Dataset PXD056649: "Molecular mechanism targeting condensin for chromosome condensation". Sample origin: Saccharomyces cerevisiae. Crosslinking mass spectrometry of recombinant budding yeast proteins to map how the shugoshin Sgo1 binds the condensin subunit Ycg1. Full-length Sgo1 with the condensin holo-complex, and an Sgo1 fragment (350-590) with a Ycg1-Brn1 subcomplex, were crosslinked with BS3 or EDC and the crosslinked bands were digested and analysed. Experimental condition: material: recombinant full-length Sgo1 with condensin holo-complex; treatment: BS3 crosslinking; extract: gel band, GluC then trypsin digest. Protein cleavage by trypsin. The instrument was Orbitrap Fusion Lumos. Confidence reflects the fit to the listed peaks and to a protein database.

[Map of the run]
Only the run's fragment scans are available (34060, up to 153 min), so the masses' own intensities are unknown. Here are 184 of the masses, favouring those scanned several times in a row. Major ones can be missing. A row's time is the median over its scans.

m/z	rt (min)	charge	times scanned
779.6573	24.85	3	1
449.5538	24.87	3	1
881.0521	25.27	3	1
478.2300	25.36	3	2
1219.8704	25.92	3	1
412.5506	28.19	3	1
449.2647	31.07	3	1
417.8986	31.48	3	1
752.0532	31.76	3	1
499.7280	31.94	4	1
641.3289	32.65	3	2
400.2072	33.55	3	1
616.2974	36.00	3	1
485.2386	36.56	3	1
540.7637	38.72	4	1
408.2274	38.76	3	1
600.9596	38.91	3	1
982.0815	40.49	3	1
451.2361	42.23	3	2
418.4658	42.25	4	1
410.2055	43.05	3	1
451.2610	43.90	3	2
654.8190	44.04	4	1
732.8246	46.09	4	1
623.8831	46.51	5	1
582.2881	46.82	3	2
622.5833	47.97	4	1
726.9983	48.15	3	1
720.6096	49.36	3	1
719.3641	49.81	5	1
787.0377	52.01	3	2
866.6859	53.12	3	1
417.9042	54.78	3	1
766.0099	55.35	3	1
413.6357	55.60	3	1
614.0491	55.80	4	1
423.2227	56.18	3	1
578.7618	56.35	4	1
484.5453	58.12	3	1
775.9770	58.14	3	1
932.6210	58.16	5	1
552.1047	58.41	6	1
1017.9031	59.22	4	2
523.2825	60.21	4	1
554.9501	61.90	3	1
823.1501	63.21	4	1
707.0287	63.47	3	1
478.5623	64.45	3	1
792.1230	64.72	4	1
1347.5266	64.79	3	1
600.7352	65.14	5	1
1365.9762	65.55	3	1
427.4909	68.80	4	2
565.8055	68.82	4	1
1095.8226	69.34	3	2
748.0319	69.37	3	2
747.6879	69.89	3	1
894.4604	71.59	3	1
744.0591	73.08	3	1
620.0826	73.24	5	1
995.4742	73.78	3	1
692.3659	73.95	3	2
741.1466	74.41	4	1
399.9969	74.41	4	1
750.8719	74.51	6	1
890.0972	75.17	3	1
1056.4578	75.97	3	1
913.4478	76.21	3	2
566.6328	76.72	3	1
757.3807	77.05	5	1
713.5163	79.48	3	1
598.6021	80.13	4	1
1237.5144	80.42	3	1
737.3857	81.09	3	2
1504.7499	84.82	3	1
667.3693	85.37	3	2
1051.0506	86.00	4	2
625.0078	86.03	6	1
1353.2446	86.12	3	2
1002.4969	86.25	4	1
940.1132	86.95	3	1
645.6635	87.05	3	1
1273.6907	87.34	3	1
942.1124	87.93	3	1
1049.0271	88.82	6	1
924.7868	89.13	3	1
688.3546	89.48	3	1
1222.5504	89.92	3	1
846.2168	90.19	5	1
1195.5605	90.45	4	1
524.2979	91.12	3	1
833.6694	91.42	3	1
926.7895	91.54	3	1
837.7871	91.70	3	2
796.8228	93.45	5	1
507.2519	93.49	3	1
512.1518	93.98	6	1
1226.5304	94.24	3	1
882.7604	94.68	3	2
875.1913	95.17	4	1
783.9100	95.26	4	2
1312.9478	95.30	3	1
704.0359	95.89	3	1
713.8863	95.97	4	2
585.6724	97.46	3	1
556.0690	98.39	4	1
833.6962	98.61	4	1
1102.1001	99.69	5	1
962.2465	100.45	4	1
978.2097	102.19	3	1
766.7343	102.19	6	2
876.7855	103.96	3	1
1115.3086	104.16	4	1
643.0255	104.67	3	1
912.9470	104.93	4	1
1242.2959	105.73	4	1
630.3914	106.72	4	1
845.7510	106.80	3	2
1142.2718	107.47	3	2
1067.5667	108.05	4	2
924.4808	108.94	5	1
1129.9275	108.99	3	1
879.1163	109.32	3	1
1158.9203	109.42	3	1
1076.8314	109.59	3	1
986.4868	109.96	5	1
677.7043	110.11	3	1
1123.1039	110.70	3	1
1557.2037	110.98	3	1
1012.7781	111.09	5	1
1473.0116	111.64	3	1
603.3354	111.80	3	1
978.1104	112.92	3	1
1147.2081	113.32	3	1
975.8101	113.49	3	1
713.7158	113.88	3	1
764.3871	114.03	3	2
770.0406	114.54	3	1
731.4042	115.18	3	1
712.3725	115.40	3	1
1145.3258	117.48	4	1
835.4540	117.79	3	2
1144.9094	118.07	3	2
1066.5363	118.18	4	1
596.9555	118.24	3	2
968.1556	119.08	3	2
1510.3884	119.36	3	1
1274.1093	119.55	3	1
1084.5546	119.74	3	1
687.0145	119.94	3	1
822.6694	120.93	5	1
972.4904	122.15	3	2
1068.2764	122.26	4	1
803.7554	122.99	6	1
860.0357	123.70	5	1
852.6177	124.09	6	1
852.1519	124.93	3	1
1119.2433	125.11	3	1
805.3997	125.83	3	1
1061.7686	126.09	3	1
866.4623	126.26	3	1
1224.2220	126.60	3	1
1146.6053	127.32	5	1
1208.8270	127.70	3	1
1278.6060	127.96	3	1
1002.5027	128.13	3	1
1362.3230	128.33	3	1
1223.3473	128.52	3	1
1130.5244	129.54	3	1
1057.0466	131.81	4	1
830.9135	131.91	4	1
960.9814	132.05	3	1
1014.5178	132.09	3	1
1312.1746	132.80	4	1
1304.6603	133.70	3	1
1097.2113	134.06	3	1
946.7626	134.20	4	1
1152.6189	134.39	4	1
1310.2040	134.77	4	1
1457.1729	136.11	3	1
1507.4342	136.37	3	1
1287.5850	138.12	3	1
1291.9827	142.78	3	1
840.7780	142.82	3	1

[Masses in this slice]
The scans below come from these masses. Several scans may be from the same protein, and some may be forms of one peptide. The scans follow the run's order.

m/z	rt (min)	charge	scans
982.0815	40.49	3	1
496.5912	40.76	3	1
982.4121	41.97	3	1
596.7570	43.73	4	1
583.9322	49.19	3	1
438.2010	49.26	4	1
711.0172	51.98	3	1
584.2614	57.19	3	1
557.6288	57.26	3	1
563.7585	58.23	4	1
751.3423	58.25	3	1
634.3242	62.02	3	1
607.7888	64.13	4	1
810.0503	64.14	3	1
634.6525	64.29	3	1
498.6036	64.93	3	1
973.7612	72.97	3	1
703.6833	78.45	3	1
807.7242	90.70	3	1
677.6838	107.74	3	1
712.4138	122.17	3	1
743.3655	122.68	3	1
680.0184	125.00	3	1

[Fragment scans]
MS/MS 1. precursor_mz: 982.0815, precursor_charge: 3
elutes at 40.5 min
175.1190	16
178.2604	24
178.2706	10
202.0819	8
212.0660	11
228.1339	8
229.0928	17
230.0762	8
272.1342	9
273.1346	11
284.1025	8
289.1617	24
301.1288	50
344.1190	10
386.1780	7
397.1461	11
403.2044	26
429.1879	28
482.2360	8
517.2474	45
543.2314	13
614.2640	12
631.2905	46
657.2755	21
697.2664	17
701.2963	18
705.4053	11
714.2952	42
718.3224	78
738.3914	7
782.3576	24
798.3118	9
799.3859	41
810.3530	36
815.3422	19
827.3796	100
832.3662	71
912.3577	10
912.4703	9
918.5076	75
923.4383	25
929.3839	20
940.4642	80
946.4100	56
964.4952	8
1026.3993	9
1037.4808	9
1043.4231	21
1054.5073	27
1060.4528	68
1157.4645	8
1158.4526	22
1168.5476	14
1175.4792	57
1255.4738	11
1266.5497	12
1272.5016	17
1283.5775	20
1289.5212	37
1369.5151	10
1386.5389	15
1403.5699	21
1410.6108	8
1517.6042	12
Putative IDs: {"YHQNNGIINNDGSNNNDNNNSNNNNR": "99%"}
Source protein: Meiotic activator RIM4 (RIM4, P38741)
Identified fragments: 175.1190: y1, 202.0819: internal SN, 228.1339: internal IN, 229.0928: internal NN, 230.0762: internal ND, 272.1342: y2-NH3, 273.1346: a2, 289.1617: y2, 301.1288: b2, 344.1190: internal NND, 386.1780: y3-NH3, 403.2044: y3, 429.1879: b3, 517.2474: y4, 543.2314: b4, 614.2640: y5-NH3, 631.2905: y5, 657.2755: b5, 697.2664: b6-NH3, 701.2963: y6-NH3, 714.2952: b6, 718.3224: y6, 799.3859: a7, 810.3530: b7-NH3, 815.3422: y7-NH3, 827.3796: b7, 832.3662: y7, 912.4703: a8, 923.4383: b8-NH3, 929.3839: y8-NH3, 940.4642: b8, 946.4100: y8, 1037.4808: b9-NH3, 1043.4231: y9-NH3, 1054.5073: b9, 1060.4528: y9, 1158.4526: y10-NH3, 1168.5476: b10, 1175.4792: y10, 1266.5497: b11-NH3, 1272.5016: y11-NH3, 1283.5775: b11, 1289.5212: y11, 1386.5389: y12-NH3, 1403.5699: y12, 1410.6108: b13-NH3, 1517.6042: y13

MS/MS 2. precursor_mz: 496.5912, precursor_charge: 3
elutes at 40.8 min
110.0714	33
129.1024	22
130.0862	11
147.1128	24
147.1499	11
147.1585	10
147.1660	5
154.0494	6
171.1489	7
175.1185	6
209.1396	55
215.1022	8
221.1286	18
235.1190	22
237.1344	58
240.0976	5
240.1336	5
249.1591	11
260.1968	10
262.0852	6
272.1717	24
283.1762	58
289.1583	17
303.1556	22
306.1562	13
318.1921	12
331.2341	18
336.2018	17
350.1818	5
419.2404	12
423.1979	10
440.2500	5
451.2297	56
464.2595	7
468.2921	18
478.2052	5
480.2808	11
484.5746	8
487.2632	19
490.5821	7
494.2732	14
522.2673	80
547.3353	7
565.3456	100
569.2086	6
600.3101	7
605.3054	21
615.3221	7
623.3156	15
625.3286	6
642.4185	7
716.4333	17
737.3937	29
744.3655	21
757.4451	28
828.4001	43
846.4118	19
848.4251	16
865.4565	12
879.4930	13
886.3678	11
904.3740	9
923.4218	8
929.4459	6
Putative IDs: {"HVVDATQGDPHALK": "75%"}
Identified fragments: 110.0714: immonium H, 129.1024: y1-H2O, 130.0862: y1-NH3, 147.1128: y1, 209.1396: a2, 215.1022: internal VD, 235.1190: internal PH, 237.1344: b2, 260.1968: y2, 283.1762: y5^2, 303.1556: b6-H2O^2, 306.1562: internal PHA, 318.1921: b3-H2O, 331.2341: y3, 336.2018: b3, 419.2404: internal PHAL, 451.2297: b4, 468.2921: y4, 494.2732: a5, 522.2673: b5, 565.3456: y5, 605.3054: b6-H2O, 623.3156: b6, 737.3937: y7, 848.4251: y8-NH3, 865.4565: y8, 923.4218: b9

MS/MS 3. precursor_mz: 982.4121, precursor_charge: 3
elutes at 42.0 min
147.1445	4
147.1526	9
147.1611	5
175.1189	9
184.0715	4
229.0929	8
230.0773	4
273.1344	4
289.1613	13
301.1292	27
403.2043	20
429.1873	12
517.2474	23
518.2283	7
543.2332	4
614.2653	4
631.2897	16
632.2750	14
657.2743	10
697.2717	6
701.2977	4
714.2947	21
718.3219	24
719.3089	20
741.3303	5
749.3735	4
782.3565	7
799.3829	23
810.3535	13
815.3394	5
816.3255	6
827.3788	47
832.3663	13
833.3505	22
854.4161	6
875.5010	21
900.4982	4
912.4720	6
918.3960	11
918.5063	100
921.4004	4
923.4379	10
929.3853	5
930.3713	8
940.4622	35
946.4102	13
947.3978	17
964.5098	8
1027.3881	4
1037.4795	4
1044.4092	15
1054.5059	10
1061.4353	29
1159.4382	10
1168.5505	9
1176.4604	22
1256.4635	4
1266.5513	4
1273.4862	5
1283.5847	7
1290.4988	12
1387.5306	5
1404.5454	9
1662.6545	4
Putative IDs: {"YHQNNGIINNDGSNNNDN(+0.98)NNSNNNNR": "35%", "YHQNNGIINNDGSNNNDNN(+0.98)NSNNNNR": "20%", "YHQNNGIINNDGSNNNDNNN(+0.98)SNNNNR": "20%", "YHQNNGIINNDGSNNNDNNNSN(+0.98)NNNR": "10%"}
Source protein: Meiotic activator RIM4 (RIM4, P38741)
Identified fragments, taking the likeliest candidate: 175.1189: y1, 229.0929: internal NN, 230.0773: internal ND, 273.1344: a2, 289.1613: y2, 301.1292: b2, 403.2043: y3, 429.1873: b3, 517.2474: y4, 543.2332: b4, 614.2653: y5-NH3, 631.2897: y5, 657.2743: b5, 697.2717: b6-NH3, 701.2977: y6-NH3, 714.2947: b6, 718.3219: y6, 799.3829: a7, 810.3535: b7-NH3, 815.3394: y7-NH3, 827.3788: b7, 832.3663: y7, 912.4720: a8, 923.4379: b8-NH3, 929.3853: y8-NH3, 940.4622: b8, 946.4102: y8, 1037.4795: b9-NH3, 1044.4092: y9-NH3, 1054.5059: b9, 1061.4353: y9, 1159.4382: y10-NH3, 1168.5505: b10, 1176.4604: y10, 1266.5513: b11-NH3, 1273.4862: y11-NH3, 1283.5847: b11, 1290.4988: y11, 1387.5306: y12-NH3, 1404.5454: y12, 1662.6545: y15

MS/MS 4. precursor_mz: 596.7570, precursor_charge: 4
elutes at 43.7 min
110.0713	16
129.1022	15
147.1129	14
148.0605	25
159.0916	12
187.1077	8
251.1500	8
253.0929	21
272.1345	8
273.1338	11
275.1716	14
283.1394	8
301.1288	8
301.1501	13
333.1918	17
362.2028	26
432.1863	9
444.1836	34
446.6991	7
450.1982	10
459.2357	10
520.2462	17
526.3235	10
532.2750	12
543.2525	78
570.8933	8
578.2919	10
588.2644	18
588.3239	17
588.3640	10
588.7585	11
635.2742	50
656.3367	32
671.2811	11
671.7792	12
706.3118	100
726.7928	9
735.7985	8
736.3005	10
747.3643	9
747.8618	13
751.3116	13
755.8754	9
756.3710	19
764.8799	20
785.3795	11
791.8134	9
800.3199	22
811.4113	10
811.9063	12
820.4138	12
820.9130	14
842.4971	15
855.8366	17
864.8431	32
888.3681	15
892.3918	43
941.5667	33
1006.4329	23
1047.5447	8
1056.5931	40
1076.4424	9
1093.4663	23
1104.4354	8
Putative IDs: {"RN(+0.98)GDVIEEEC(+57.02)GHVHGSDSEEK": "98%"}
Source protein: Meiotic activator RIM4 (RIM4, P38741)
Identified fragments: 110.0713: immonium H, 129.1022: y1-H2O, 147.1129: y1, 272.1345: b2, 444.1836: b4, 543.2525: b5, 656.3367: b6, 671.2811: y12^2, 671.7792: y12^2+i, 726.7928: y13-H2O^2, 735.7985: y13^2, 736.3005: y13^2+i, 751.3116: y7, 785.3795: b7, 791.8134: y14-NH3^2, 800.3199: y14^2, 855.8366: y15-H2O^2, 864.8431: y15^2, 888.3681: y8

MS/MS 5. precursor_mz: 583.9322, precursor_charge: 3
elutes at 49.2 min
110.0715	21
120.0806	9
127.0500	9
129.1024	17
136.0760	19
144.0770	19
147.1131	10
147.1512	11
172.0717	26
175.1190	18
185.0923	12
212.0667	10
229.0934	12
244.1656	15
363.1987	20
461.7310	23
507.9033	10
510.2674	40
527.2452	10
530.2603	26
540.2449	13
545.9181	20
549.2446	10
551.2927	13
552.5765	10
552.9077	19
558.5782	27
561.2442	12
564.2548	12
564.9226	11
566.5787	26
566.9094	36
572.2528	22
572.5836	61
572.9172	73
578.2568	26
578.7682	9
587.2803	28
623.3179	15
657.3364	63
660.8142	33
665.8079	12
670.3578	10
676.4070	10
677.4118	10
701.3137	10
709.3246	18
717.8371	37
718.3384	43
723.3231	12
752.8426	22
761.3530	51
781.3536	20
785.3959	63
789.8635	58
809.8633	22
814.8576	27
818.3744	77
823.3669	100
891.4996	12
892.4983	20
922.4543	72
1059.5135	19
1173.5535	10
Putative IDs: {"NGGSNFNHHQFFSTR": "99%"}
Source protein: Meiotic activator RIM4 (RIM4, P38741)
Identified fragments: 110.0715: immonium H, 120.0806: immonium F, 144.0770: a2, 172.0717: b2, 175.1190: y1, 212.0667: b3-NH3, 229.0934: b3, 363.1987: y3, 461.7310: y7^2, 507.9033: y12^3, 510.2674: y4, 530.2603: y8^2, 545.9181: y14^3, 578.2568: p-NH3^3, 578.7682: y9-NH3^2, 587.2803: y9^2, 657.3364: y5, 660.8142: y10^2, 709.3246: y11-NH3^2, 717.8371: y11^2, 718.3384: y11^2+i, 752.8426: y12-NH3^2, 761.3530: y12^2, 781.3536: y13-NH3^2, 785.3959: y6, 789.8635: y13^2, 809.8633: y14-NH3^2, 818.3744: y14^2, 922.4543: y7, 1059.5135: y8, 1173.5535: y9

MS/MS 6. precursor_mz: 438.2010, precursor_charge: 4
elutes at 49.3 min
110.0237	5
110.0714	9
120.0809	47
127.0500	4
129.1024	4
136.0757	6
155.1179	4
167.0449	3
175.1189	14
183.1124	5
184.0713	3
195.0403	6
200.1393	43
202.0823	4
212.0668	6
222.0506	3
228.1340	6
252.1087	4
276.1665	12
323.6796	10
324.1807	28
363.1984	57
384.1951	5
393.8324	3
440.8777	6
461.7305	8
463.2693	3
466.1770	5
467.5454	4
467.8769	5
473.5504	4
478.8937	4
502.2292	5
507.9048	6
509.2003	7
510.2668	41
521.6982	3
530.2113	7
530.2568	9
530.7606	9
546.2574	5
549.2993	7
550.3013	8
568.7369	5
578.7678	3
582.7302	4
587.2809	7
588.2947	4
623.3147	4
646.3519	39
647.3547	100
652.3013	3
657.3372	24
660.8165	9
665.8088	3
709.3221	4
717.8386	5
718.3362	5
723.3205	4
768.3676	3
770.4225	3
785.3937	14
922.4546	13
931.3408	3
Same neutral mass as scan 5, at another charge and at about the same time. The peaks in common include that scan's y6, y7, y7^2, y8^2, y9^2, y10^2, y11^2 and y12^3.
Putative IDs: {"NGGSNFNHHQFFSTR": "99%"}
Source protein: Meiotic activator RIM4 (RIM4, P38741)
Identified fragments: 110.0714: immonium H, 120.0809: immonium F, 175.1189: y1, 184.0713: internal SN-H2O, 202.0823: internal SN, 212.0668: b3-NH3, 252.1087: internal NH, 276.1665: y2, 363.1984: y3, 384.1951: y6-H2O^2, 440.8777: y10^3, 461.7305: y7^2, 478.8937: y11^3, 507.9048: y12^3, 510.2668: y4, 530.2568: y8^2, 530.7606: y8^2+i, 578.7678: y9-NH3^2, 587.2809: y9^2, 652.3013: y10-NH3^2, 657.3372: y5, 660.8165: y10^2, 709.3221: y11-NH3^2, 717.8386: y11^2, 718.3362: y11^2+i, 768.3676: y6-NH3, 785.3937: y6, 922.4546: y7

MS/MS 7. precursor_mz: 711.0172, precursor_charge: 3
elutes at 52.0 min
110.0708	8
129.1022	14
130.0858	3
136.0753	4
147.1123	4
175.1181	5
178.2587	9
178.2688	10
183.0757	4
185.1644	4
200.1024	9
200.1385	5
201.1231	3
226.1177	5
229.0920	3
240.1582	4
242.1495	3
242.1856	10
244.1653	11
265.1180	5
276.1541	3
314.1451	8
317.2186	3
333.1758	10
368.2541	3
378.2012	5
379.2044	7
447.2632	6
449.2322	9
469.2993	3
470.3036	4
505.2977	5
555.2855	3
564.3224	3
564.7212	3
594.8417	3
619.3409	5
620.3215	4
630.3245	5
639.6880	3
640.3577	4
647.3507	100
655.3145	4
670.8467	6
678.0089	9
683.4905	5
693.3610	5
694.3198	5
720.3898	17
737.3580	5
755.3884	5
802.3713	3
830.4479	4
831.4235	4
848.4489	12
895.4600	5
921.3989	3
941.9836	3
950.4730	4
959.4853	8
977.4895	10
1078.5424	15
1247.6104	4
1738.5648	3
Putative IDs: {"AQNINNVNGQTEQTNTSGIK": "99%"}
Source protein: Serine/threonine-protein kinase KIN2 (KIN2, P13186)
Identified fragments: 129.1022: y1-H2O, 130.0858: y1-NH3, 147.1123: y1, 183.0757: b2-NH3, 200.1024: b2, 242.1856: y2-H2O, 314.1451: b3, 317.2186: y3, 505.2977: y5, 619.3409: y6, 655.3145: b6, 720.3898: y7, 737.3580: b7-NH3, 831.4235: y8-NH3, 848.4489: y8, 959.4853: y9-H2O, 977.4895: y9, 1078.5424: y10

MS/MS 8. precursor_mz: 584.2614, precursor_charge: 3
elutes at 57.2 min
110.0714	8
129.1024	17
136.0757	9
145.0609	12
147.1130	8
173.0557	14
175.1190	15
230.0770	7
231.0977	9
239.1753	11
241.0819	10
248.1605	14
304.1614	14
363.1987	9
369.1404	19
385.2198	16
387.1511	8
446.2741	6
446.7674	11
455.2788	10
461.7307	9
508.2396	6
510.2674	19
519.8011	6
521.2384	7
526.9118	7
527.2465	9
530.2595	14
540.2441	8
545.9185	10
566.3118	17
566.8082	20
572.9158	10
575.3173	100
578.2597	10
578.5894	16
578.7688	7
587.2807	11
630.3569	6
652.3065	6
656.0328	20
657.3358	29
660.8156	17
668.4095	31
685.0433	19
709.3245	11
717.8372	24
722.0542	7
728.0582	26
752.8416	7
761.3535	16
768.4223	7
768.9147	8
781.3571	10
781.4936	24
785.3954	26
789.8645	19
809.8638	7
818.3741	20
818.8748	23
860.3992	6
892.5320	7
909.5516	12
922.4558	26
Compared with scan 6, this peptide measures about 0.99 Da heavier. Recurring here: that scan's y5, y6, y7, y7^2, y8^2, y9^2, y10^2 and y11^2.
Putative IDs: {"N(+0.98)GGSNFNHHQFFSTR": "98%"}
Source protein: Meiotic activator RIM4 (RIM4, P38741)
Identified fragments: 110.0714: immonium H, 145.0609: a2, 173.0557: b2, 175.1190: y1, 230.0770: b3, 363.1987: y3, 461.7307: y7^2, 510.2674: y4, 526.9118: y13^3, 527.2465: y13^3+i, 530.2595: y8^2, 545.9185: y14^3, 578.2597: p-H2O^3, 578.5894: p-NH3^3, 578.7688: y9-NH3^2, 587.2807: y9^2, 652.3065: y10-NH3^2, 657.3358: y5, 660.8156: y10^2, 709.3245: y11-NH3^2, 717.8372: y11^2, 752.8416: y12-NH3^2, 761.3535: y12^2, 781.3571: y13-NH3^2, 785.3954: y6, 789.8645: y13^2, 809.8638: y14-NH3^2, 818.3741: y14^2, 818.8748: y14^2+i, 922.4558: y7

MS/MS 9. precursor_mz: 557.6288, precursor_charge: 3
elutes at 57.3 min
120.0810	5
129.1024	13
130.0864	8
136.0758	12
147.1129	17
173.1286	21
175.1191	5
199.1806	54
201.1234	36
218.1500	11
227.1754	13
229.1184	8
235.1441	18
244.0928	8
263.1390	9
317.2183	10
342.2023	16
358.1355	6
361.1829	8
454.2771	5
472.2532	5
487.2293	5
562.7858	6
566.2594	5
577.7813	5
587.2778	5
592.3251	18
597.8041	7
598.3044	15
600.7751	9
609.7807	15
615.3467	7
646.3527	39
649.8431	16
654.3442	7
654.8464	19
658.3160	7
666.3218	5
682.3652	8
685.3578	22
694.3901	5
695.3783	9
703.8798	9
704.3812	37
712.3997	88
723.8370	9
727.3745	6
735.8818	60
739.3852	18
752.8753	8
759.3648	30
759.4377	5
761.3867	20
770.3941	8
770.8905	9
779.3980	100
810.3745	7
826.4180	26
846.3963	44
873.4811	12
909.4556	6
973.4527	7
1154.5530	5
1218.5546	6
Putative IDs: {"ISTADSLRDPPSNGLK": "99%"}
Source protein: Meiotic activator RIM4 (RIM4, P38741)
Identified fragments: 129.1024: y1-H2O, 130.0864: y1-NH3, 147.1129: y1, 173.1286: a2, 201.1234: b2, 317.2183: y3, 472.2532: internal DSLR, 592.3251: y11^2, 615.3467: y6, 649.8431: y12^2, 685.3578: y13^2, 694.3901: y7-H2O, 695.3783: y7-NH3, 712.3997: y7, 727.3745: y14-NH3^2, 735.8818: y14^2, 770.3941: y15-H2O^2, 770.8905: y15-NH3^2, 779.3980: y15^2

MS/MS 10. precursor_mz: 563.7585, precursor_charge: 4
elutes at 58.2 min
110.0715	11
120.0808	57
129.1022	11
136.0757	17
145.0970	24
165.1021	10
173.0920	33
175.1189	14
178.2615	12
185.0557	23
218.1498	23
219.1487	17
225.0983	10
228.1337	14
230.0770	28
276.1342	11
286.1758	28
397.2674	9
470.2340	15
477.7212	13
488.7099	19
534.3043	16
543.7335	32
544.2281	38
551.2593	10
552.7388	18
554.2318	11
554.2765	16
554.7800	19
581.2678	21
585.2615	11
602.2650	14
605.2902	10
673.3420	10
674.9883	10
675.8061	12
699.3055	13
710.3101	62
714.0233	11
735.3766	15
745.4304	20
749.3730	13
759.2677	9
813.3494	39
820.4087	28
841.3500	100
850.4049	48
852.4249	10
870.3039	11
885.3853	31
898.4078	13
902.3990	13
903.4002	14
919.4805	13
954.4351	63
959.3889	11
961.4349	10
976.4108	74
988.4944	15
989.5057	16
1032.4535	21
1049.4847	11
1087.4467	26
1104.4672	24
Putative IDs: {"DNANRPYAFVQYNNDHDAK": "99%"}
Source protein: Meiotic activator RIM4 (RIM4, P38741)
Identified fragments: 110.0715: immonium H, 120.0808: immonium F, 129.1022: y1-H2O, 136.0757: immonium Y, 218.1498: y2, 228.1337: internal VQ, 230.0770: b2, 470.2340: y4, 488.7099: y8^2, 543.7335: y9-H2O^2, 544.2281: y9-NH3^2, 552.7388: y9^2, 554.2318: b5-NH3, 585.2615: y5, 674.9883: y17^3, 675.8061: y11^2, 699.3055: y6, 813.3494: y7, 885.3853: b8-NH3, 959.3889: y8-NH3, 976.4108: y8, 1032.4535: b9-NH3, 1049.4847: b9, 1087.4467: y9-NH3, 1104.4672: y9

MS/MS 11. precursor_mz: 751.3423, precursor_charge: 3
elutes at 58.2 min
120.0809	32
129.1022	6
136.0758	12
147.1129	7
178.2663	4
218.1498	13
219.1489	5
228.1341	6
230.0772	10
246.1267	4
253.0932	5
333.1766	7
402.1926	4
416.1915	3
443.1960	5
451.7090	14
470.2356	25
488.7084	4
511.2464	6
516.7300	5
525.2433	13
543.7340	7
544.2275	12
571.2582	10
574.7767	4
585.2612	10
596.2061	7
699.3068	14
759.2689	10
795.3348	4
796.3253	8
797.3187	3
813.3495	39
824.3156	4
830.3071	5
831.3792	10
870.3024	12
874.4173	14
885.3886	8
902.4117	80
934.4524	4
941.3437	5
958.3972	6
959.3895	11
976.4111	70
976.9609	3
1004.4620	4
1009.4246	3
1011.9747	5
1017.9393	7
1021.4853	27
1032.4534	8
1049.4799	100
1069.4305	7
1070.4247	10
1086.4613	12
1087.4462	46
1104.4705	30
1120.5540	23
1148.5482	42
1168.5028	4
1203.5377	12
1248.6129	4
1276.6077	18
Same neutral mass as scan 10, in a different charge state and at about the same time. Recurring here: scan 10's y2, y4, y5, y6, y7, y8, y8^2 and y9.
Putative IDs: {"DNANRPYAFVQYNNDHDAK": "99%"}
Source protein: Meiotic activator RIM4 (RIM4, P38741)
Identified fragments: 120.0809: immonium F, 129.1022: y1-H2O, 136.0758: immonium Y, 147.1129: y1, 218.1498: y2, 228.1341: internal VQ, 230.0772: b2, 253.0932: internal DH, 333.1766: y3, 416.1915: b7^2, 443.1960: b8-NH3^2, 451.7090: b8^2, 470.2356: y4, 488.7084: y8^2, 516.7300: b9-NH3^2, 525.2433: b9^2, 543.7340: y9-H2O^2, 544.2275: y9-NH3^2, 571.2582: b5, 574.7767: b10^2, 585.2612: y5, 699.3068: y6, 795.3348: y7-H2O, 796.3253: y7-NH3, 813.3495: y7, 831.3792: b7, 874.4173: a8, 885.3886: b8-NH3, 902.4117: b8, 958.3972: y8-H2O, 959.3895: y8-NH3, 976.4111: y8, 1009.4246: b17-NH3^2, 1011.9747: y17^2, 1017.9393: b17^2, 1021.4853: a9, 1032.4534: b9-NH3, 1049.4799: b9, 1086.4613: y9-H2O, 1087.4462: y9-NH3, 1104.4705: y9, 1120.5540: a10, 1148.5482: b10, 1203.5377: y10, 1248.6129: a11, 1276.6077: b11

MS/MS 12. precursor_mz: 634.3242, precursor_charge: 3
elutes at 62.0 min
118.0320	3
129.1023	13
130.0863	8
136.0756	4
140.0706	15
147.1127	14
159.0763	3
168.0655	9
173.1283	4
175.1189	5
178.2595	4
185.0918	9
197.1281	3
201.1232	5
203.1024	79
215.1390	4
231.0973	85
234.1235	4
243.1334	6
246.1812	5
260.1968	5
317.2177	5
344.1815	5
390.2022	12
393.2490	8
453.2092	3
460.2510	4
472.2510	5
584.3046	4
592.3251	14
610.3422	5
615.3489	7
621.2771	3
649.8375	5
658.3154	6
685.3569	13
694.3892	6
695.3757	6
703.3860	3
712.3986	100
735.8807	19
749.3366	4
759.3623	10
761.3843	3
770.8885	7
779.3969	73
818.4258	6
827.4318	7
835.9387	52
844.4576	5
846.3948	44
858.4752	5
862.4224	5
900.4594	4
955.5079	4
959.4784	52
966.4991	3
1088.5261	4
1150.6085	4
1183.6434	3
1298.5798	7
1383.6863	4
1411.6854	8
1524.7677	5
Compared with scan 9, this peptide measures about 230.09 Da heavier. The peaks in common include scan 9's y3, y6, y7, y11^2, y12^2, y13^2, y14^2 and y15^2.
Putative IDs: {"TEISTADSLRDPPSNGLK": "99%"}
Source protein: Meiotic activator RIM4 (RIM4, P38741)
Identified fragments: 129.1023: y1-H2O, 130.0863: y1-NH3, 147.1127: y1, 173.1283: internal IS-CO, 185.0918: internal PS, 201.1232: internal IS, 203.1024: a2, 215.1390: internal EI-CO, 231.0973: b2, 243.1334: internal EI, 260.1968: y2, 317.2177: y3, 344.1815: b3, 453.2092: internal PPSNG, 472.2510: internal DSLR, 592.3251: y11^2, 615.3489: y6, 649.8375: y12^2, 685.3569: y13^2, 694.3892: y7-H2O, 695.3757: y7-NH3, 712.3986: y7, 735.8807: y14^2, 770.8885: y15-NH3^2, 779.3969: y15^2, 827.4318: y8, 835.9387: y16^2, 900.4594: y17^2, 966.4991: y9-NH3, 1183.6434: y11, 1383.6863: b13

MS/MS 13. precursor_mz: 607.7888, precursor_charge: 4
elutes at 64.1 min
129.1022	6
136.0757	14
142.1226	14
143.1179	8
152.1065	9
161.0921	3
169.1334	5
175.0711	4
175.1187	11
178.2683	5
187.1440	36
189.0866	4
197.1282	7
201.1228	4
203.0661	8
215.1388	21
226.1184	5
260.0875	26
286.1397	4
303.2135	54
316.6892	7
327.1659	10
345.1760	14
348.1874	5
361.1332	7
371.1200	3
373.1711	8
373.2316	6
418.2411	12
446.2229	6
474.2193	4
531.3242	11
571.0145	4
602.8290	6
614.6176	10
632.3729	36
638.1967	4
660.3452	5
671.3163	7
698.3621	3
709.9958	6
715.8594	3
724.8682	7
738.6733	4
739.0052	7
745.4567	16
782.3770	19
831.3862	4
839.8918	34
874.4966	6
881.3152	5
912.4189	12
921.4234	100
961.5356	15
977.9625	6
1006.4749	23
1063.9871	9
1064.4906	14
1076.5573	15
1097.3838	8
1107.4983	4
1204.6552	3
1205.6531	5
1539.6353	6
Putative IDs: {"LTSDGIYDDEDKDSEITIDKR": "99%"}
Source protein: Meiotic activator RIM4 (RIM4, P38741)
Identified fragments: 136.0757: immonium Y, 161.0921: internal TS-CO, 175.0711: internal SD-CO, 175.1187: y1, 187.1440: a2, 189.0866: internal TS, 197.1282: b2-H2O, 203.0661: internal SD, 215.1388: b2, 260.0875: internal SDG, 286.1397: internal DGI, 303.2135: y2, 316.6892: y5^2, 361.1332: internal TSDG, 373.1711: internal EDK, 373.2316: y6^2, 418.2411: y3, 446.2229: a5, 474.2193: b5, 531.3242: y4, 602.8290: y10^2, 614.6176: y15^3, 632.3729: y5, 660.3452: y11^2, 671.3163: y17^3, 715.8594: y12-H2O^2, 724.8682: y12^2, 738.6733: y19^3, 739.0052: y19^3+i, 745.4567: y6, 782.3770: y13^2, 839.8918: y14^2, 874.4966: y7, 912.4189: y15-H2O^2, 921.4234: y15^2, 961.5356: y8, 977.9625: y16^2, 1006.4749: y17^2, 1063.9871: y18^2, 1064.4906: y18^2+i, 1076.5573: y9, 1107.4983: y19^2, 1204.6552: y10

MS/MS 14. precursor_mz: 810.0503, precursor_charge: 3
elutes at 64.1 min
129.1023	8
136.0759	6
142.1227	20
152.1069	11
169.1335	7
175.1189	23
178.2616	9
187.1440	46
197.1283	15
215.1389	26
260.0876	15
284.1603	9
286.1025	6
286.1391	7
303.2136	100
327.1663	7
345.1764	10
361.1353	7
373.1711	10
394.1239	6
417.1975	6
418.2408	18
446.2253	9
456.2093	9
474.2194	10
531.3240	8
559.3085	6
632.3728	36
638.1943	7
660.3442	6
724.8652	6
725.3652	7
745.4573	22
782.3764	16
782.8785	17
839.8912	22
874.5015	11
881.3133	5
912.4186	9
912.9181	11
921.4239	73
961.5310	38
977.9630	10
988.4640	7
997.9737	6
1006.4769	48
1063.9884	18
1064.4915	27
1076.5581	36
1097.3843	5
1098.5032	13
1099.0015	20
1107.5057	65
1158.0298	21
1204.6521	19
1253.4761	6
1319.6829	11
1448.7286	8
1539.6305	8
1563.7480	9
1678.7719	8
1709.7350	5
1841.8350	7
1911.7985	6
Same neutral mass as scan 13, at another charge and at about the same time. The peaks in common include that scan's y12^2, y13^2, y14^2, y15^2, y16^2, y17^2, y18^2 and y19^2.
Putative IDs: {"LTSDGIYDDEDKDSEITIDKR": "99%"}
Source protein: Meiotic activator RIM4 (RIM4, P38741)
Identified fragments: 136.0759: immonium Y, 175.1189: y1, 187.1440: a2, 197.1283: b2-H2O, 215.1389: b2, 260.0876: internal SDG, 284.1603: b3-H2O, 286.1391: internal DGI, 303.2136: y2, 361.1353: internal TSDG, 373.1711: internal EDK, 394.1239: internal YDD, 417.1975: b4, 418.2408: y3, 446.2253: a5, 456.2093: b5-H2O, 474.2194: b5, 531.3240: y4, 632.3728: y5, 660.3442: y11^2, 724.8652: y12^2, 725.3652: y12^2+i, 745.4573: y6, 782.3764: y13^2, 782.8785: y13^2+i, 839.8912: y14^2, 874.5015: y7, 912.4186: y15-H2O^2, 912.9181: y15-NH3^2, 921.4239: y15^2, 961.5310: y8, 977.9630: y16^2, 1006.4769: y17^2, 1063.9884: y18^2, 1064.4915: y18^2+i, 1076.5581: y9, 1098.5032: y19-H2O^2, 1099.0015: y19-NH3^2, 1107.5057: y19^2, 1158.0298: y20^2, 1204.6521: y10, 1319.6829: y11, 1448.7286: y12, 1563.7480: y13, 1678.7719: y14, 1841.8350: y15

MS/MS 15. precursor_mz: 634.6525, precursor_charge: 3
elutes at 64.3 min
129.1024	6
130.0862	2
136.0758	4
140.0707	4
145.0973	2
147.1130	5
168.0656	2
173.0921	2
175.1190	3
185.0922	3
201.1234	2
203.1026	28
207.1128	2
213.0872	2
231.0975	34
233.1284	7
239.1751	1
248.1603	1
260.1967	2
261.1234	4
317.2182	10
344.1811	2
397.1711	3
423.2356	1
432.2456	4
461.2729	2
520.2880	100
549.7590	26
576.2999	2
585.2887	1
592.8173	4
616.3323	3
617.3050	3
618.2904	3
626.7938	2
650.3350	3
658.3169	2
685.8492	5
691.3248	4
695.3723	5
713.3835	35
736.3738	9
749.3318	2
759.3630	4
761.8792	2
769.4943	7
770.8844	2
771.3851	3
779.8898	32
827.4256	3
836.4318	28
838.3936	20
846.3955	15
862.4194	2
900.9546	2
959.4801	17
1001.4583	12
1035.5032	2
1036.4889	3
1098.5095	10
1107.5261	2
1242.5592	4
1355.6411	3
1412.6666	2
Relative to scan 12, the neutral mass is about 0.98 Da heavier. Recurring here: scan 12's b2, b3, y1, y2 and y3. Moved by the same mass, divided by the ion's charge: that scan's y6 to 616.3323, y7 to 713.3835, y11^2 to 592.8173, y12^2 to 650.3350, y13^2 to 685.8492.
Putative IDs: {"TEISTADSLRDPPSN(+0.98)GLK": "99%"}
Source protein: Meiotic activator RIM4 (RIM4, P38741)
Identified fragments: 129.1024: y1-H2O, 130.0862: y1-NH3, 145.0973: internal TA-CO, 147.1130: y1, 173.0921: internal TA, 185.0922: internal PS, 201.1234: internal IS, 203.1026: a2, 213.0872: b2-H2O, 231.0975: b2, 260.1967: y2, 317.2182: y3, 344.1811: b3, 397.1711: internal DPPS, 432.2456: y4, 585.2887: b6-H2O, 592.8173: y11^2, 616.3323: y6, 650.3350: y12^2, 685.8492: y13^2, 695.3723: y7-H2O, 713.3835: y7, 736.3738: y14^2, 770.8844: y15-H2O^2, 771.3851: y15-H2O^2+i, 779.8898: y15^2, 827.4256: y16-H2O^2, 836.4318: y16^2, 900.9546: y17^2

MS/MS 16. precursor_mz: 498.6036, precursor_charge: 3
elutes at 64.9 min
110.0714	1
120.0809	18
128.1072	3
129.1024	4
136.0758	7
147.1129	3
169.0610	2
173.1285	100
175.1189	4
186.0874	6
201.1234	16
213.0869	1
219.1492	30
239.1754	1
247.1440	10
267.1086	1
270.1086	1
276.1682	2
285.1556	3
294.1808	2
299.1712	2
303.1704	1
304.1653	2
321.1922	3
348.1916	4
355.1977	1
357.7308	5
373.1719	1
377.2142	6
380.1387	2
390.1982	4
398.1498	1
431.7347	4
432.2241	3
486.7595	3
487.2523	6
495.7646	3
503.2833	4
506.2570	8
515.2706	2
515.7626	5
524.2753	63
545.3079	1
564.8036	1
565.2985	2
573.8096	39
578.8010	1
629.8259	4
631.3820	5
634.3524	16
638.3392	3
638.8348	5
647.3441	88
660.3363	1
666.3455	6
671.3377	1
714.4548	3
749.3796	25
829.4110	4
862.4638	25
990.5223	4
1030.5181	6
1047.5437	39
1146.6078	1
Putative IDs: {"SIFVGQLDKETTR": "99%"}
Source protein: Meiotic activator RIM4 (RIM4, P38741)
Identified fragments: 120.0809: immonium F, 173.1285: a2, 175.1189: y1, 186.0874: internal GQ, 201.1234: b2, 219.1492: internal FV-CO, 247.1440: internal FV, 276.1682: y2, 285.1556: internal VGQ, 299.1712: internal GQL, 304.1653: internal FVG, 348.1916: b3, 373.1719: internal DKE, 377.2142: y3, 431.7347: y7^2, 432.2241: internal FVGQ, 486.7595: y8-H2O^2, 487.2523: y8-NH3^2, 495.7646: y8^2, 506.2570: y4, 515.2706: y9-H2O^2, 515.7626: y9-NH3^2, 524.2753: y9^2, 564.8036: y10-H2O^2, 565.2985: y10-NH3^2, 573.8096: y10^2, 634.3524: y5, 638.3392: y11-H2O^2, 638.8348: y11-NH3^2, 647.3441: y11^2, 749.3796: y6, 862.4638: y7, 990.5223: y8, 1030.5181: y9-NH3, 1047.5437: y9, 1146.6078: y10

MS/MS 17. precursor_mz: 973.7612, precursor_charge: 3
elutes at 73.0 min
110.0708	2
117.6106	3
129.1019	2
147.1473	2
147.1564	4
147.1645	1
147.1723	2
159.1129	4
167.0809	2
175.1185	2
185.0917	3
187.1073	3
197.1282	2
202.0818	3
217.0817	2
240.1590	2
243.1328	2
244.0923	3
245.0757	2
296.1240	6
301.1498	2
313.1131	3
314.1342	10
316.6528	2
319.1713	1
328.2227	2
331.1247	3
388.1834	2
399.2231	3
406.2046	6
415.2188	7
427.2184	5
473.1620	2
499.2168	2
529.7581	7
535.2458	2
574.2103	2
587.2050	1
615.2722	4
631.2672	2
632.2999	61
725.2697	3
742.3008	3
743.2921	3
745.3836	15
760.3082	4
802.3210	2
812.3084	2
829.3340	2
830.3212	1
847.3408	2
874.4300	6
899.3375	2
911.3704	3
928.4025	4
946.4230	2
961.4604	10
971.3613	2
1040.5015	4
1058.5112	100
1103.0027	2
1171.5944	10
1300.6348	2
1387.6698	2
Putative IDs: {"SVNSENESVNGGDENSELPSEIPESSGR": "99%"}
Source protein: Meiotic activator RIM4 (RIM4, P38741)
Identified fragments: 159.1129: a2, 167.0809: internal PS-H2O, 175.1185: y1, 185.0917: internal PS, 187.1073: b2, 202.0818: internal NS, 217.0817: internal SE, 243.1328: internal EL, 244.0923: internal EN, 245.0757: internal DE, 296.1240: internal PSE-H2O, 301.1498: b3, 313.1131: internal NSE-H2O, 314.1342: internal PSE, 316.6528: y6^2, 319.1713: y3, 331.1247: internal NSE, 388.1834: b4, 406.2046: y4, 427.2184: internal SELP, 499.2168: b5-H2O, 529.7581: y10^2, 535.2458: y5, 615.2722: y6-NH3, 631.2672: b6, 632.2999: y6, 742.3008: b7-H2O, 745.3836: y7, 760.3082: b7, 829.3340: b8-H2O, 830.3212: b8-NH3, 847.3408: b8, 874.4300: y8, 928.4025: b9-H2O, 961.4604: y9, 1040.5015: y10-H2O, 1058.5112: y10, 1171.5944: y11, 1300.6348: y12, 1387.6698: y13

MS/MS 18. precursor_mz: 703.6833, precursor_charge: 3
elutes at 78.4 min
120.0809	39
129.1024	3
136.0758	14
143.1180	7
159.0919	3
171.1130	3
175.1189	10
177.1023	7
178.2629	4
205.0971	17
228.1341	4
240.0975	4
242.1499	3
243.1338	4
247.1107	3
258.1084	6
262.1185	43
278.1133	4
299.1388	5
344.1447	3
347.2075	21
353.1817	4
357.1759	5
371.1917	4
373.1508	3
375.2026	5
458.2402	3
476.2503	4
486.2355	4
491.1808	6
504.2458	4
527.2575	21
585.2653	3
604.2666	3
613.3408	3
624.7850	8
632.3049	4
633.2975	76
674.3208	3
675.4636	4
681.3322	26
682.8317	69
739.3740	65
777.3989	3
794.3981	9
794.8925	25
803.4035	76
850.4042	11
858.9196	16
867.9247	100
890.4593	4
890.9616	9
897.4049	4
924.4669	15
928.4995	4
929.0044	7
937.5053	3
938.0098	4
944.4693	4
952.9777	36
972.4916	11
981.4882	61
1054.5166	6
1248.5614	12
Putative IDs: {"FGGLEQIVPDRTDNQYTR": "99%"}
Source protein: Meiotic activator RIM4 (RIM4, P38741)
Identified fragments: 120.0809: immonium F, 136.0758: immonium Y, 143.1180: internal GL-CO, 171.1130: internal GL, 175.1189: y1, 177.1023: a2, 205.0971: b2, 228.1341: internal GGL, 240.0975: internal EQ-H2O, 242.1499: internal QI, 243.1338: internal LE, 258.1084: internal EQ, 262.1185: b3, 347.2075: a4, 353.1817: internal LEQ-H2O, 357.1759: internal GGLE, 371.1917: internal LEQ, 375.2026: b4, 476.2503: a5, 486.2355: b5-H2O, 504.2458: b5, 527.2575: y8^2, 585.2653: internal PDRTD, 624.7850: y10-NH3^2, 632.3049: b6, 633.2975: y10^2, 674.3208: y11-NH3^2, 681.3322: y5, 682.8317: y11^2, 739.3740: y12^2, 794.3981: y13-H2O^2, 794.8925: y13-NH3^2, 803.4035: y13^2, 858.9196: y14-H2O^2, 867.9247: y14^2, 897.4049: y7, 924.4669: y15^2, 944.4693: y16-NH3^2, 952.9777: y16^2, 972.4916: y17-H2O^2, 981.4882: y17^2, 1248.5614: y10-NH3

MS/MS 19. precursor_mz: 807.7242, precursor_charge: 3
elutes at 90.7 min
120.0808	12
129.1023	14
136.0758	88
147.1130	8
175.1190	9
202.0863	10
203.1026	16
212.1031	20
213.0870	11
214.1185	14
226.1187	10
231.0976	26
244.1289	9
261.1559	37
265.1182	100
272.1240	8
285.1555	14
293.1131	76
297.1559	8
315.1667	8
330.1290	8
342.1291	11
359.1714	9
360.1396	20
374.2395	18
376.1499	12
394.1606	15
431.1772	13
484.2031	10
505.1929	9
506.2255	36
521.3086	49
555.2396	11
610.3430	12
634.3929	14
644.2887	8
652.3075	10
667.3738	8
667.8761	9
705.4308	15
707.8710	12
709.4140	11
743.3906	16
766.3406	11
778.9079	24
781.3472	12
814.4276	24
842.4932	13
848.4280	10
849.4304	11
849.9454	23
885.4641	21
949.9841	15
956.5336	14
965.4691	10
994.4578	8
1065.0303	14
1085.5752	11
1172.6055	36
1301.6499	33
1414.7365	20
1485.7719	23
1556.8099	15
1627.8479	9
Putative IDs: {"YETEEAAAAALESENHAIFLNK": "99%"}
Source protein: Meiotic activator RIM4 (RIM4, P38741)
Identified fragments: 120.0808: immonium F, 129.1023: y1-H2O, 136.0758: immonium Y, 147.1130: y1, 203.1026: internal ET-CO, 213.0870: internal ET-H2O, 214.1185: internal AAA, 231.0976: internal ET, 244.1289: y2-NH3, 261.1559: y2, 265.1182: a2, 272.1240: internal EAA, 285.1555: internal AAAA, 293.1131: b2, 330.1290: internal EEA, 342.1291: internal ETE-H2O, 360.1396: internal ETE, 374.2395: y3, 376.1499: b3-H2O, 394.1606: b3, 431.1772: internal TEEA, 505.1929: b4-H2O, 521.3086: y4, 634.3929: y5, 705.4308: y6, 707.8710: y12^2, 743.3906: y13^2, 778.9079: y14^2, 814.4276: y15^2, 842.4932: y7, 849.9454: y16^2, 885.4641: y17^2, 949.9841: y18^2, 956.5336: y8, 1065.0303: y20^2, 1085.5752: y9, 1172.6055: y10, 1301.6499: y11, 1414.7365: y12, 1485.7719: y13, 1556.8099: y14, 1627.8479: y15

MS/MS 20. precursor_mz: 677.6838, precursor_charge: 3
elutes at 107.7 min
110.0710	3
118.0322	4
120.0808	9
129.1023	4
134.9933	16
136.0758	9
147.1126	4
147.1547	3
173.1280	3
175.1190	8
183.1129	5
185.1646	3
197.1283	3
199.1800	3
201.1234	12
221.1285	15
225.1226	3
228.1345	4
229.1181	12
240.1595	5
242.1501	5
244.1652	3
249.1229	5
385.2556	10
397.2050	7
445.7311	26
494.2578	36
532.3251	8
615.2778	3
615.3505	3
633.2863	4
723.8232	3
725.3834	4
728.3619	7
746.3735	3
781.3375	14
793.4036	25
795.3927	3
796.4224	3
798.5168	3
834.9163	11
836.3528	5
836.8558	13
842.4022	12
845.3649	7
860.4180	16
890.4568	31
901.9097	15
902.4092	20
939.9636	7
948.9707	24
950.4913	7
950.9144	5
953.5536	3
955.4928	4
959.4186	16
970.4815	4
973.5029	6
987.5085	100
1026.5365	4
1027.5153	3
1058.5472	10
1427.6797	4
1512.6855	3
Putative IDs: {"TFTGPELNLAPPPINMYR": "99%"}
Source protein: Meiotic activator RIM4 (RIM4, P38741)
Identified fragments: 120.0808: immonium F, 136.0758: immonium Y, 175.1190: y1, 221.1285: a2, 228.1345: internal LN, 249.1229: b2, 397.2050: y6^2, 445.7311: y7^2, 494.2578: y8^2, 615.2778: b6-H2O, 633.2863: b6, 728.3619: b7-H2O, 746.3735: b7, 793.4036: y6, 842.4022: b8-H2O, 860.4180: b8, 890.4568: y7, 955.4928: b9-H2O, 970.4815: y8-NH3, 973.5029: b9, 987.5085: y8, 1027.5153: b10-NH3, 1058.5472: y9

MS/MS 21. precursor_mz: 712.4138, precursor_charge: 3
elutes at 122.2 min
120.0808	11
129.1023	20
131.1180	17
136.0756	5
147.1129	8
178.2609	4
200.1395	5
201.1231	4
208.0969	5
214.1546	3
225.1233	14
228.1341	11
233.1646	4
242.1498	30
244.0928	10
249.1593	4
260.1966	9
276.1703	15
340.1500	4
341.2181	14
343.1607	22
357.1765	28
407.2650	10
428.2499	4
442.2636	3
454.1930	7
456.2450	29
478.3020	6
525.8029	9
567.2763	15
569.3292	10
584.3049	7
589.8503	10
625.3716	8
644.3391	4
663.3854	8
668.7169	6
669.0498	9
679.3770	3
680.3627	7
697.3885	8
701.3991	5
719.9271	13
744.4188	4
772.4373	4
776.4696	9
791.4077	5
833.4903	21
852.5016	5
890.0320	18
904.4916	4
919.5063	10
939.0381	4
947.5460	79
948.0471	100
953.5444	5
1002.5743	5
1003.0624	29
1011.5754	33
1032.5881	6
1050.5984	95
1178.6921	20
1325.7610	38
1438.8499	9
Putative IDs: {"IQDINLIFKPTNIFAFIK": "99%"}
Source protein: Meiotic activator RIM4 (RIM4, P38741)
Identified fragments: 120.0808: immonium F, 129.1023: y1-H2O, 147.1129: y1, 200.1395: internal IN-CO, 214.1546: a2, 225.1233: b2-NH3, 228.1341: internal IN, 242.1498: b2, 244.0928: internal QD, 260.1966: y2, 276.1703: internal FK, 340.1500: b3-NH3, 341.2181: internal INL, 343.1607: internal DIN, 357.1765: b3, 407.2650: y3, 456.2450: internal DINL, 478.3020: y4, 525.8029: y9^2, 567.2763: b5-NH3, 584.3049: b5, 589.8503: y10^2, 625.3716: y5, 644.3391: internal PTNIFA, 663.3854: y11^2, 679.3770: b6-H2O, 680.3627: b6-NH3, 697.3885: b6, 719.9271: y12^2, 776.4696: y13^2, 833.4903: y14^2, 852.5016: y7, 890.0320: y15^2, 939.0381: y16-NH3^2, 947.5460: y16^2, 948.0471: y16^2+i, 953.5444: y8, 1002.5743: y17-H2O^2, 1003.0624: y17-NH3^2, 1011.5754: y17^2, 1032.5881: y9-H2O, 1050.5984: y9, 1178.6921: y10, 1325.7610: y11, 1438.8499: y12

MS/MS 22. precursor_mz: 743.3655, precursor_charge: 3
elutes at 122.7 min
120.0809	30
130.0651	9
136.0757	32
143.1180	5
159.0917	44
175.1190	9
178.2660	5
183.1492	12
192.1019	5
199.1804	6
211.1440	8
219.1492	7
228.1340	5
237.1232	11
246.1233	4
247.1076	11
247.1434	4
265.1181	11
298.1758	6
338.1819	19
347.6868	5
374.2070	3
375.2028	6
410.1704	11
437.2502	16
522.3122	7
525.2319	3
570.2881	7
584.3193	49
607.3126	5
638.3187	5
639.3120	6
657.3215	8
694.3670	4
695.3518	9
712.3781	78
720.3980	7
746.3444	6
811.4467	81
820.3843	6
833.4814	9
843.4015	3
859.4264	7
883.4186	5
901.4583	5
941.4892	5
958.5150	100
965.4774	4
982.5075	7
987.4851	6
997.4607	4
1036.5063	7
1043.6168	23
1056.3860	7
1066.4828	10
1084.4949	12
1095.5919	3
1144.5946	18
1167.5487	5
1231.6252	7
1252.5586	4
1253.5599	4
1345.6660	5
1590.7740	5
Putative IDs: {"YTYPISSANSWFVQFVYR": "99%"}
Source protein: Meiotic activator RIM4 (RIM4, P38741)
Identified fragments: 120.0809: immonium F, 136.0757: immonium Y, 159.0917: immonium W, 175.1190: y1, 183.1492: internal PI-CO, 211.1440: internal PI, 219.1492: internal FV-CO, 228.1340: internal VQ, 237.1232: a2, 247.1076: b2-H2O, 247.1434: internal FV, 265.1181: b2, 298.1758: internal PIS, 338.1819: y2, 374.2070: internal YPI, 375.2028: internal FVQ, 410.1704: b3-H2O, 437.2502: y3, 525.2319: b4, 570.2881: internal PISSAN, 584.3193: y4, 607.3126: y9-H2O^2, 638.3187: b5, 695.3518: y5-NH3, 712.3781: y5, 811.4467: y6, 883.4186: b8, 941.4892: y7-NH3, 958.5150: y7, 997.4607: b9, 1066.4828: b10-H2O, 1084.4949: b10, 1144.5946: y8, 1231.6252: y9, 1252.5586: b11-H2O, 1253.5599: b11-H2O+i, 1345.6660: y10, 1590.7740: y13

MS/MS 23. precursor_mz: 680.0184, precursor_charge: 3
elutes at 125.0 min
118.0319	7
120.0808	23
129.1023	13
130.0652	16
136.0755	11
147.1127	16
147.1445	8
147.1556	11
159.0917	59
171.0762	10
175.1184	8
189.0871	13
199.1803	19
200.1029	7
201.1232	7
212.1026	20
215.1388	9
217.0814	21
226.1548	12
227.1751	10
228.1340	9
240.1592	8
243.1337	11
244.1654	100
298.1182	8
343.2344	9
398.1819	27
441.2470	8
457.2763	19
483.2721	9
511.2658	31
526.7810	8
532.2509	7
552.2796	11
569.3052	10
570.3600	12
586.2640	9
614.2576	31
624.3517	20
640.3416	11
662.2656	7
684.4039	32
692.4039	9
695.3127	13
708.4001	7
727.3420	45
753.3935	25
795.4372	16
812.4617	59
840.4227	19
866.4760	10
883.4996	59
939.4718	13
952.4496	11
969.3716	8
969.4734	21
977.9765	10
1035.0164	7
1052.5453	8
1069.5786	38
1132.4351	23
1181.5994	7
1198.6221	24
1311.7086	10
Putative IDs: {"TDPNWIIEWAQNINVPK": "99%"}
Source protein: Meiotic activator RIM4 (RIM4, P38741)
Identified fragments: 129.1023: y1-H2O, 147.1127: y1, 159.0917: immonium W, 189.0871: a2, 199.1803: internal II-CO, 200.1029: internal AQ, 212.1026: internal PN, 215.1388: internal IE-CO, 217.0814: b2, 226.1548: y2-H2O, 227.1751: internal II, 228.1340: internal NI, 243.1337: internal IE, 244.1654: y2, 343.2344: y3, 398.1819: internal PNW, 441.2470: internal NINV, 457.2763: y4, 511.2658: internal PNWI, 526.7810: y9-NH3^2, 570.3600: y5, 586.2640: a5, 614.2576: b5, 624.3517: internal PNWII, 684.4039: y6, 727.3420: b6, 753.3935: internal PNWIIE, 795.4372: y7-NH3, 812.4617: y7, 840.4227: b7, 866.4760: y8-NH3, 883.4996: y8, 952.4496: b8-NH3, 969.4734: b8, 1052.5453: y9-NH3, 1069.5786: y9, 1181.5994: y10-NH3, 1198.6221: y10, 1311.7086: y11

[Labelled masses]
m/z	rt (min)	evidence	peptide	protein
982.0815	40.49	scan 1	YHQNNGIINNDGSNNNDNNNSNNNNR	RIM4
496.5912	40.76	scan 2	HVVDATQGDPHALK (uncertain)	-
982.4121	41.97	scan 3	YHQNNGIINNDGSNNNDN(+0.98)NNSNNNNR (site uncertain)	RIM4
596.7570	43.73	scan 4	RN(+0.98)GDVIEEEC(+57.02)GHVHGSDSEEK	RIM4
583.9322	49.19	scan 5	NGGSNFNHHQFFSTR	RIM4
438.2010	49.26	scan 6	NGGSNFNHHQFFSTR	RIM4
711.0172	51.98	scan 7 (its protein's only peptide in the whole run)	AQNINNVNGQTEQTNTSGIK	KIN2 (rests on one peptide)
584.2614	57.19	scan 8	N(+0.98)GGSNFNHHQFFSTR	RIM4
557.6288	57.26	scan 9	ISTADSLRDPPSNGLK	RIM4
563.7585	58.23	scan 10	DNANRPYAFVQYNNDHDAK	RIM4
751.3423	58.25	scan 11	DNANRPYAFVQYNNDHDAK	RIM4
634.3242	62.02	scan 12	TEISTADSLRDPPSNGLK	RIM4
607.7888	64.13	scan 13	LTSDGIYDDEDKDSEITIDKR	RIM4
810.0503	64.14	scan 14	LTSDGIYDDEDKDSEITIDKR	RIM4
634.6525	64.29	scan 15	TEISTADSLRDPPSN(+0.98)GLK	RIM4
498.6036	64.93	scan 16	SIFVGQLDKETTR	RIM4
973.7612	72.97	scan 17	SVNSENESVNGGDENSELPSEIPESSGR	RIM4
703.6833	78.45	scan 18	FGGLEQIVPDRTDNQYTR	RIM4
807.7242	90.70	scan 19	YETEEAAAAALESENHAIFLNK	RIM4
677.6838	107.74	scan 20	TFTGPELNLAPPPINMYR	RIM4
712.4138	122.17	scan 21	IQDINLIFKPTNIFAFIK	RIM4
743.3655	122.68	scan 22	YTYPISSANSWFVQFVYR	RIM4
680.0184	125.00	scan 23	TDPNWIIEWAQNINVPK	RIM4

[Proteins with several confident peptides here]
- Scans 1, 3, 4, 5, 6, 8, 9, 10, 11, 12, 13, 14, 15, 16, 17, 18, 19, 20, 21, 22 and 23: 15 peptides of Meiotic activator RIM4 (RIM4, P38741). These scans cover residues 3-20, 131-149, 196-213, 215-232, 244-260, 275-300, 305-359, 372-411, 432-446, 450-467 and 537-564 of its 713 residues.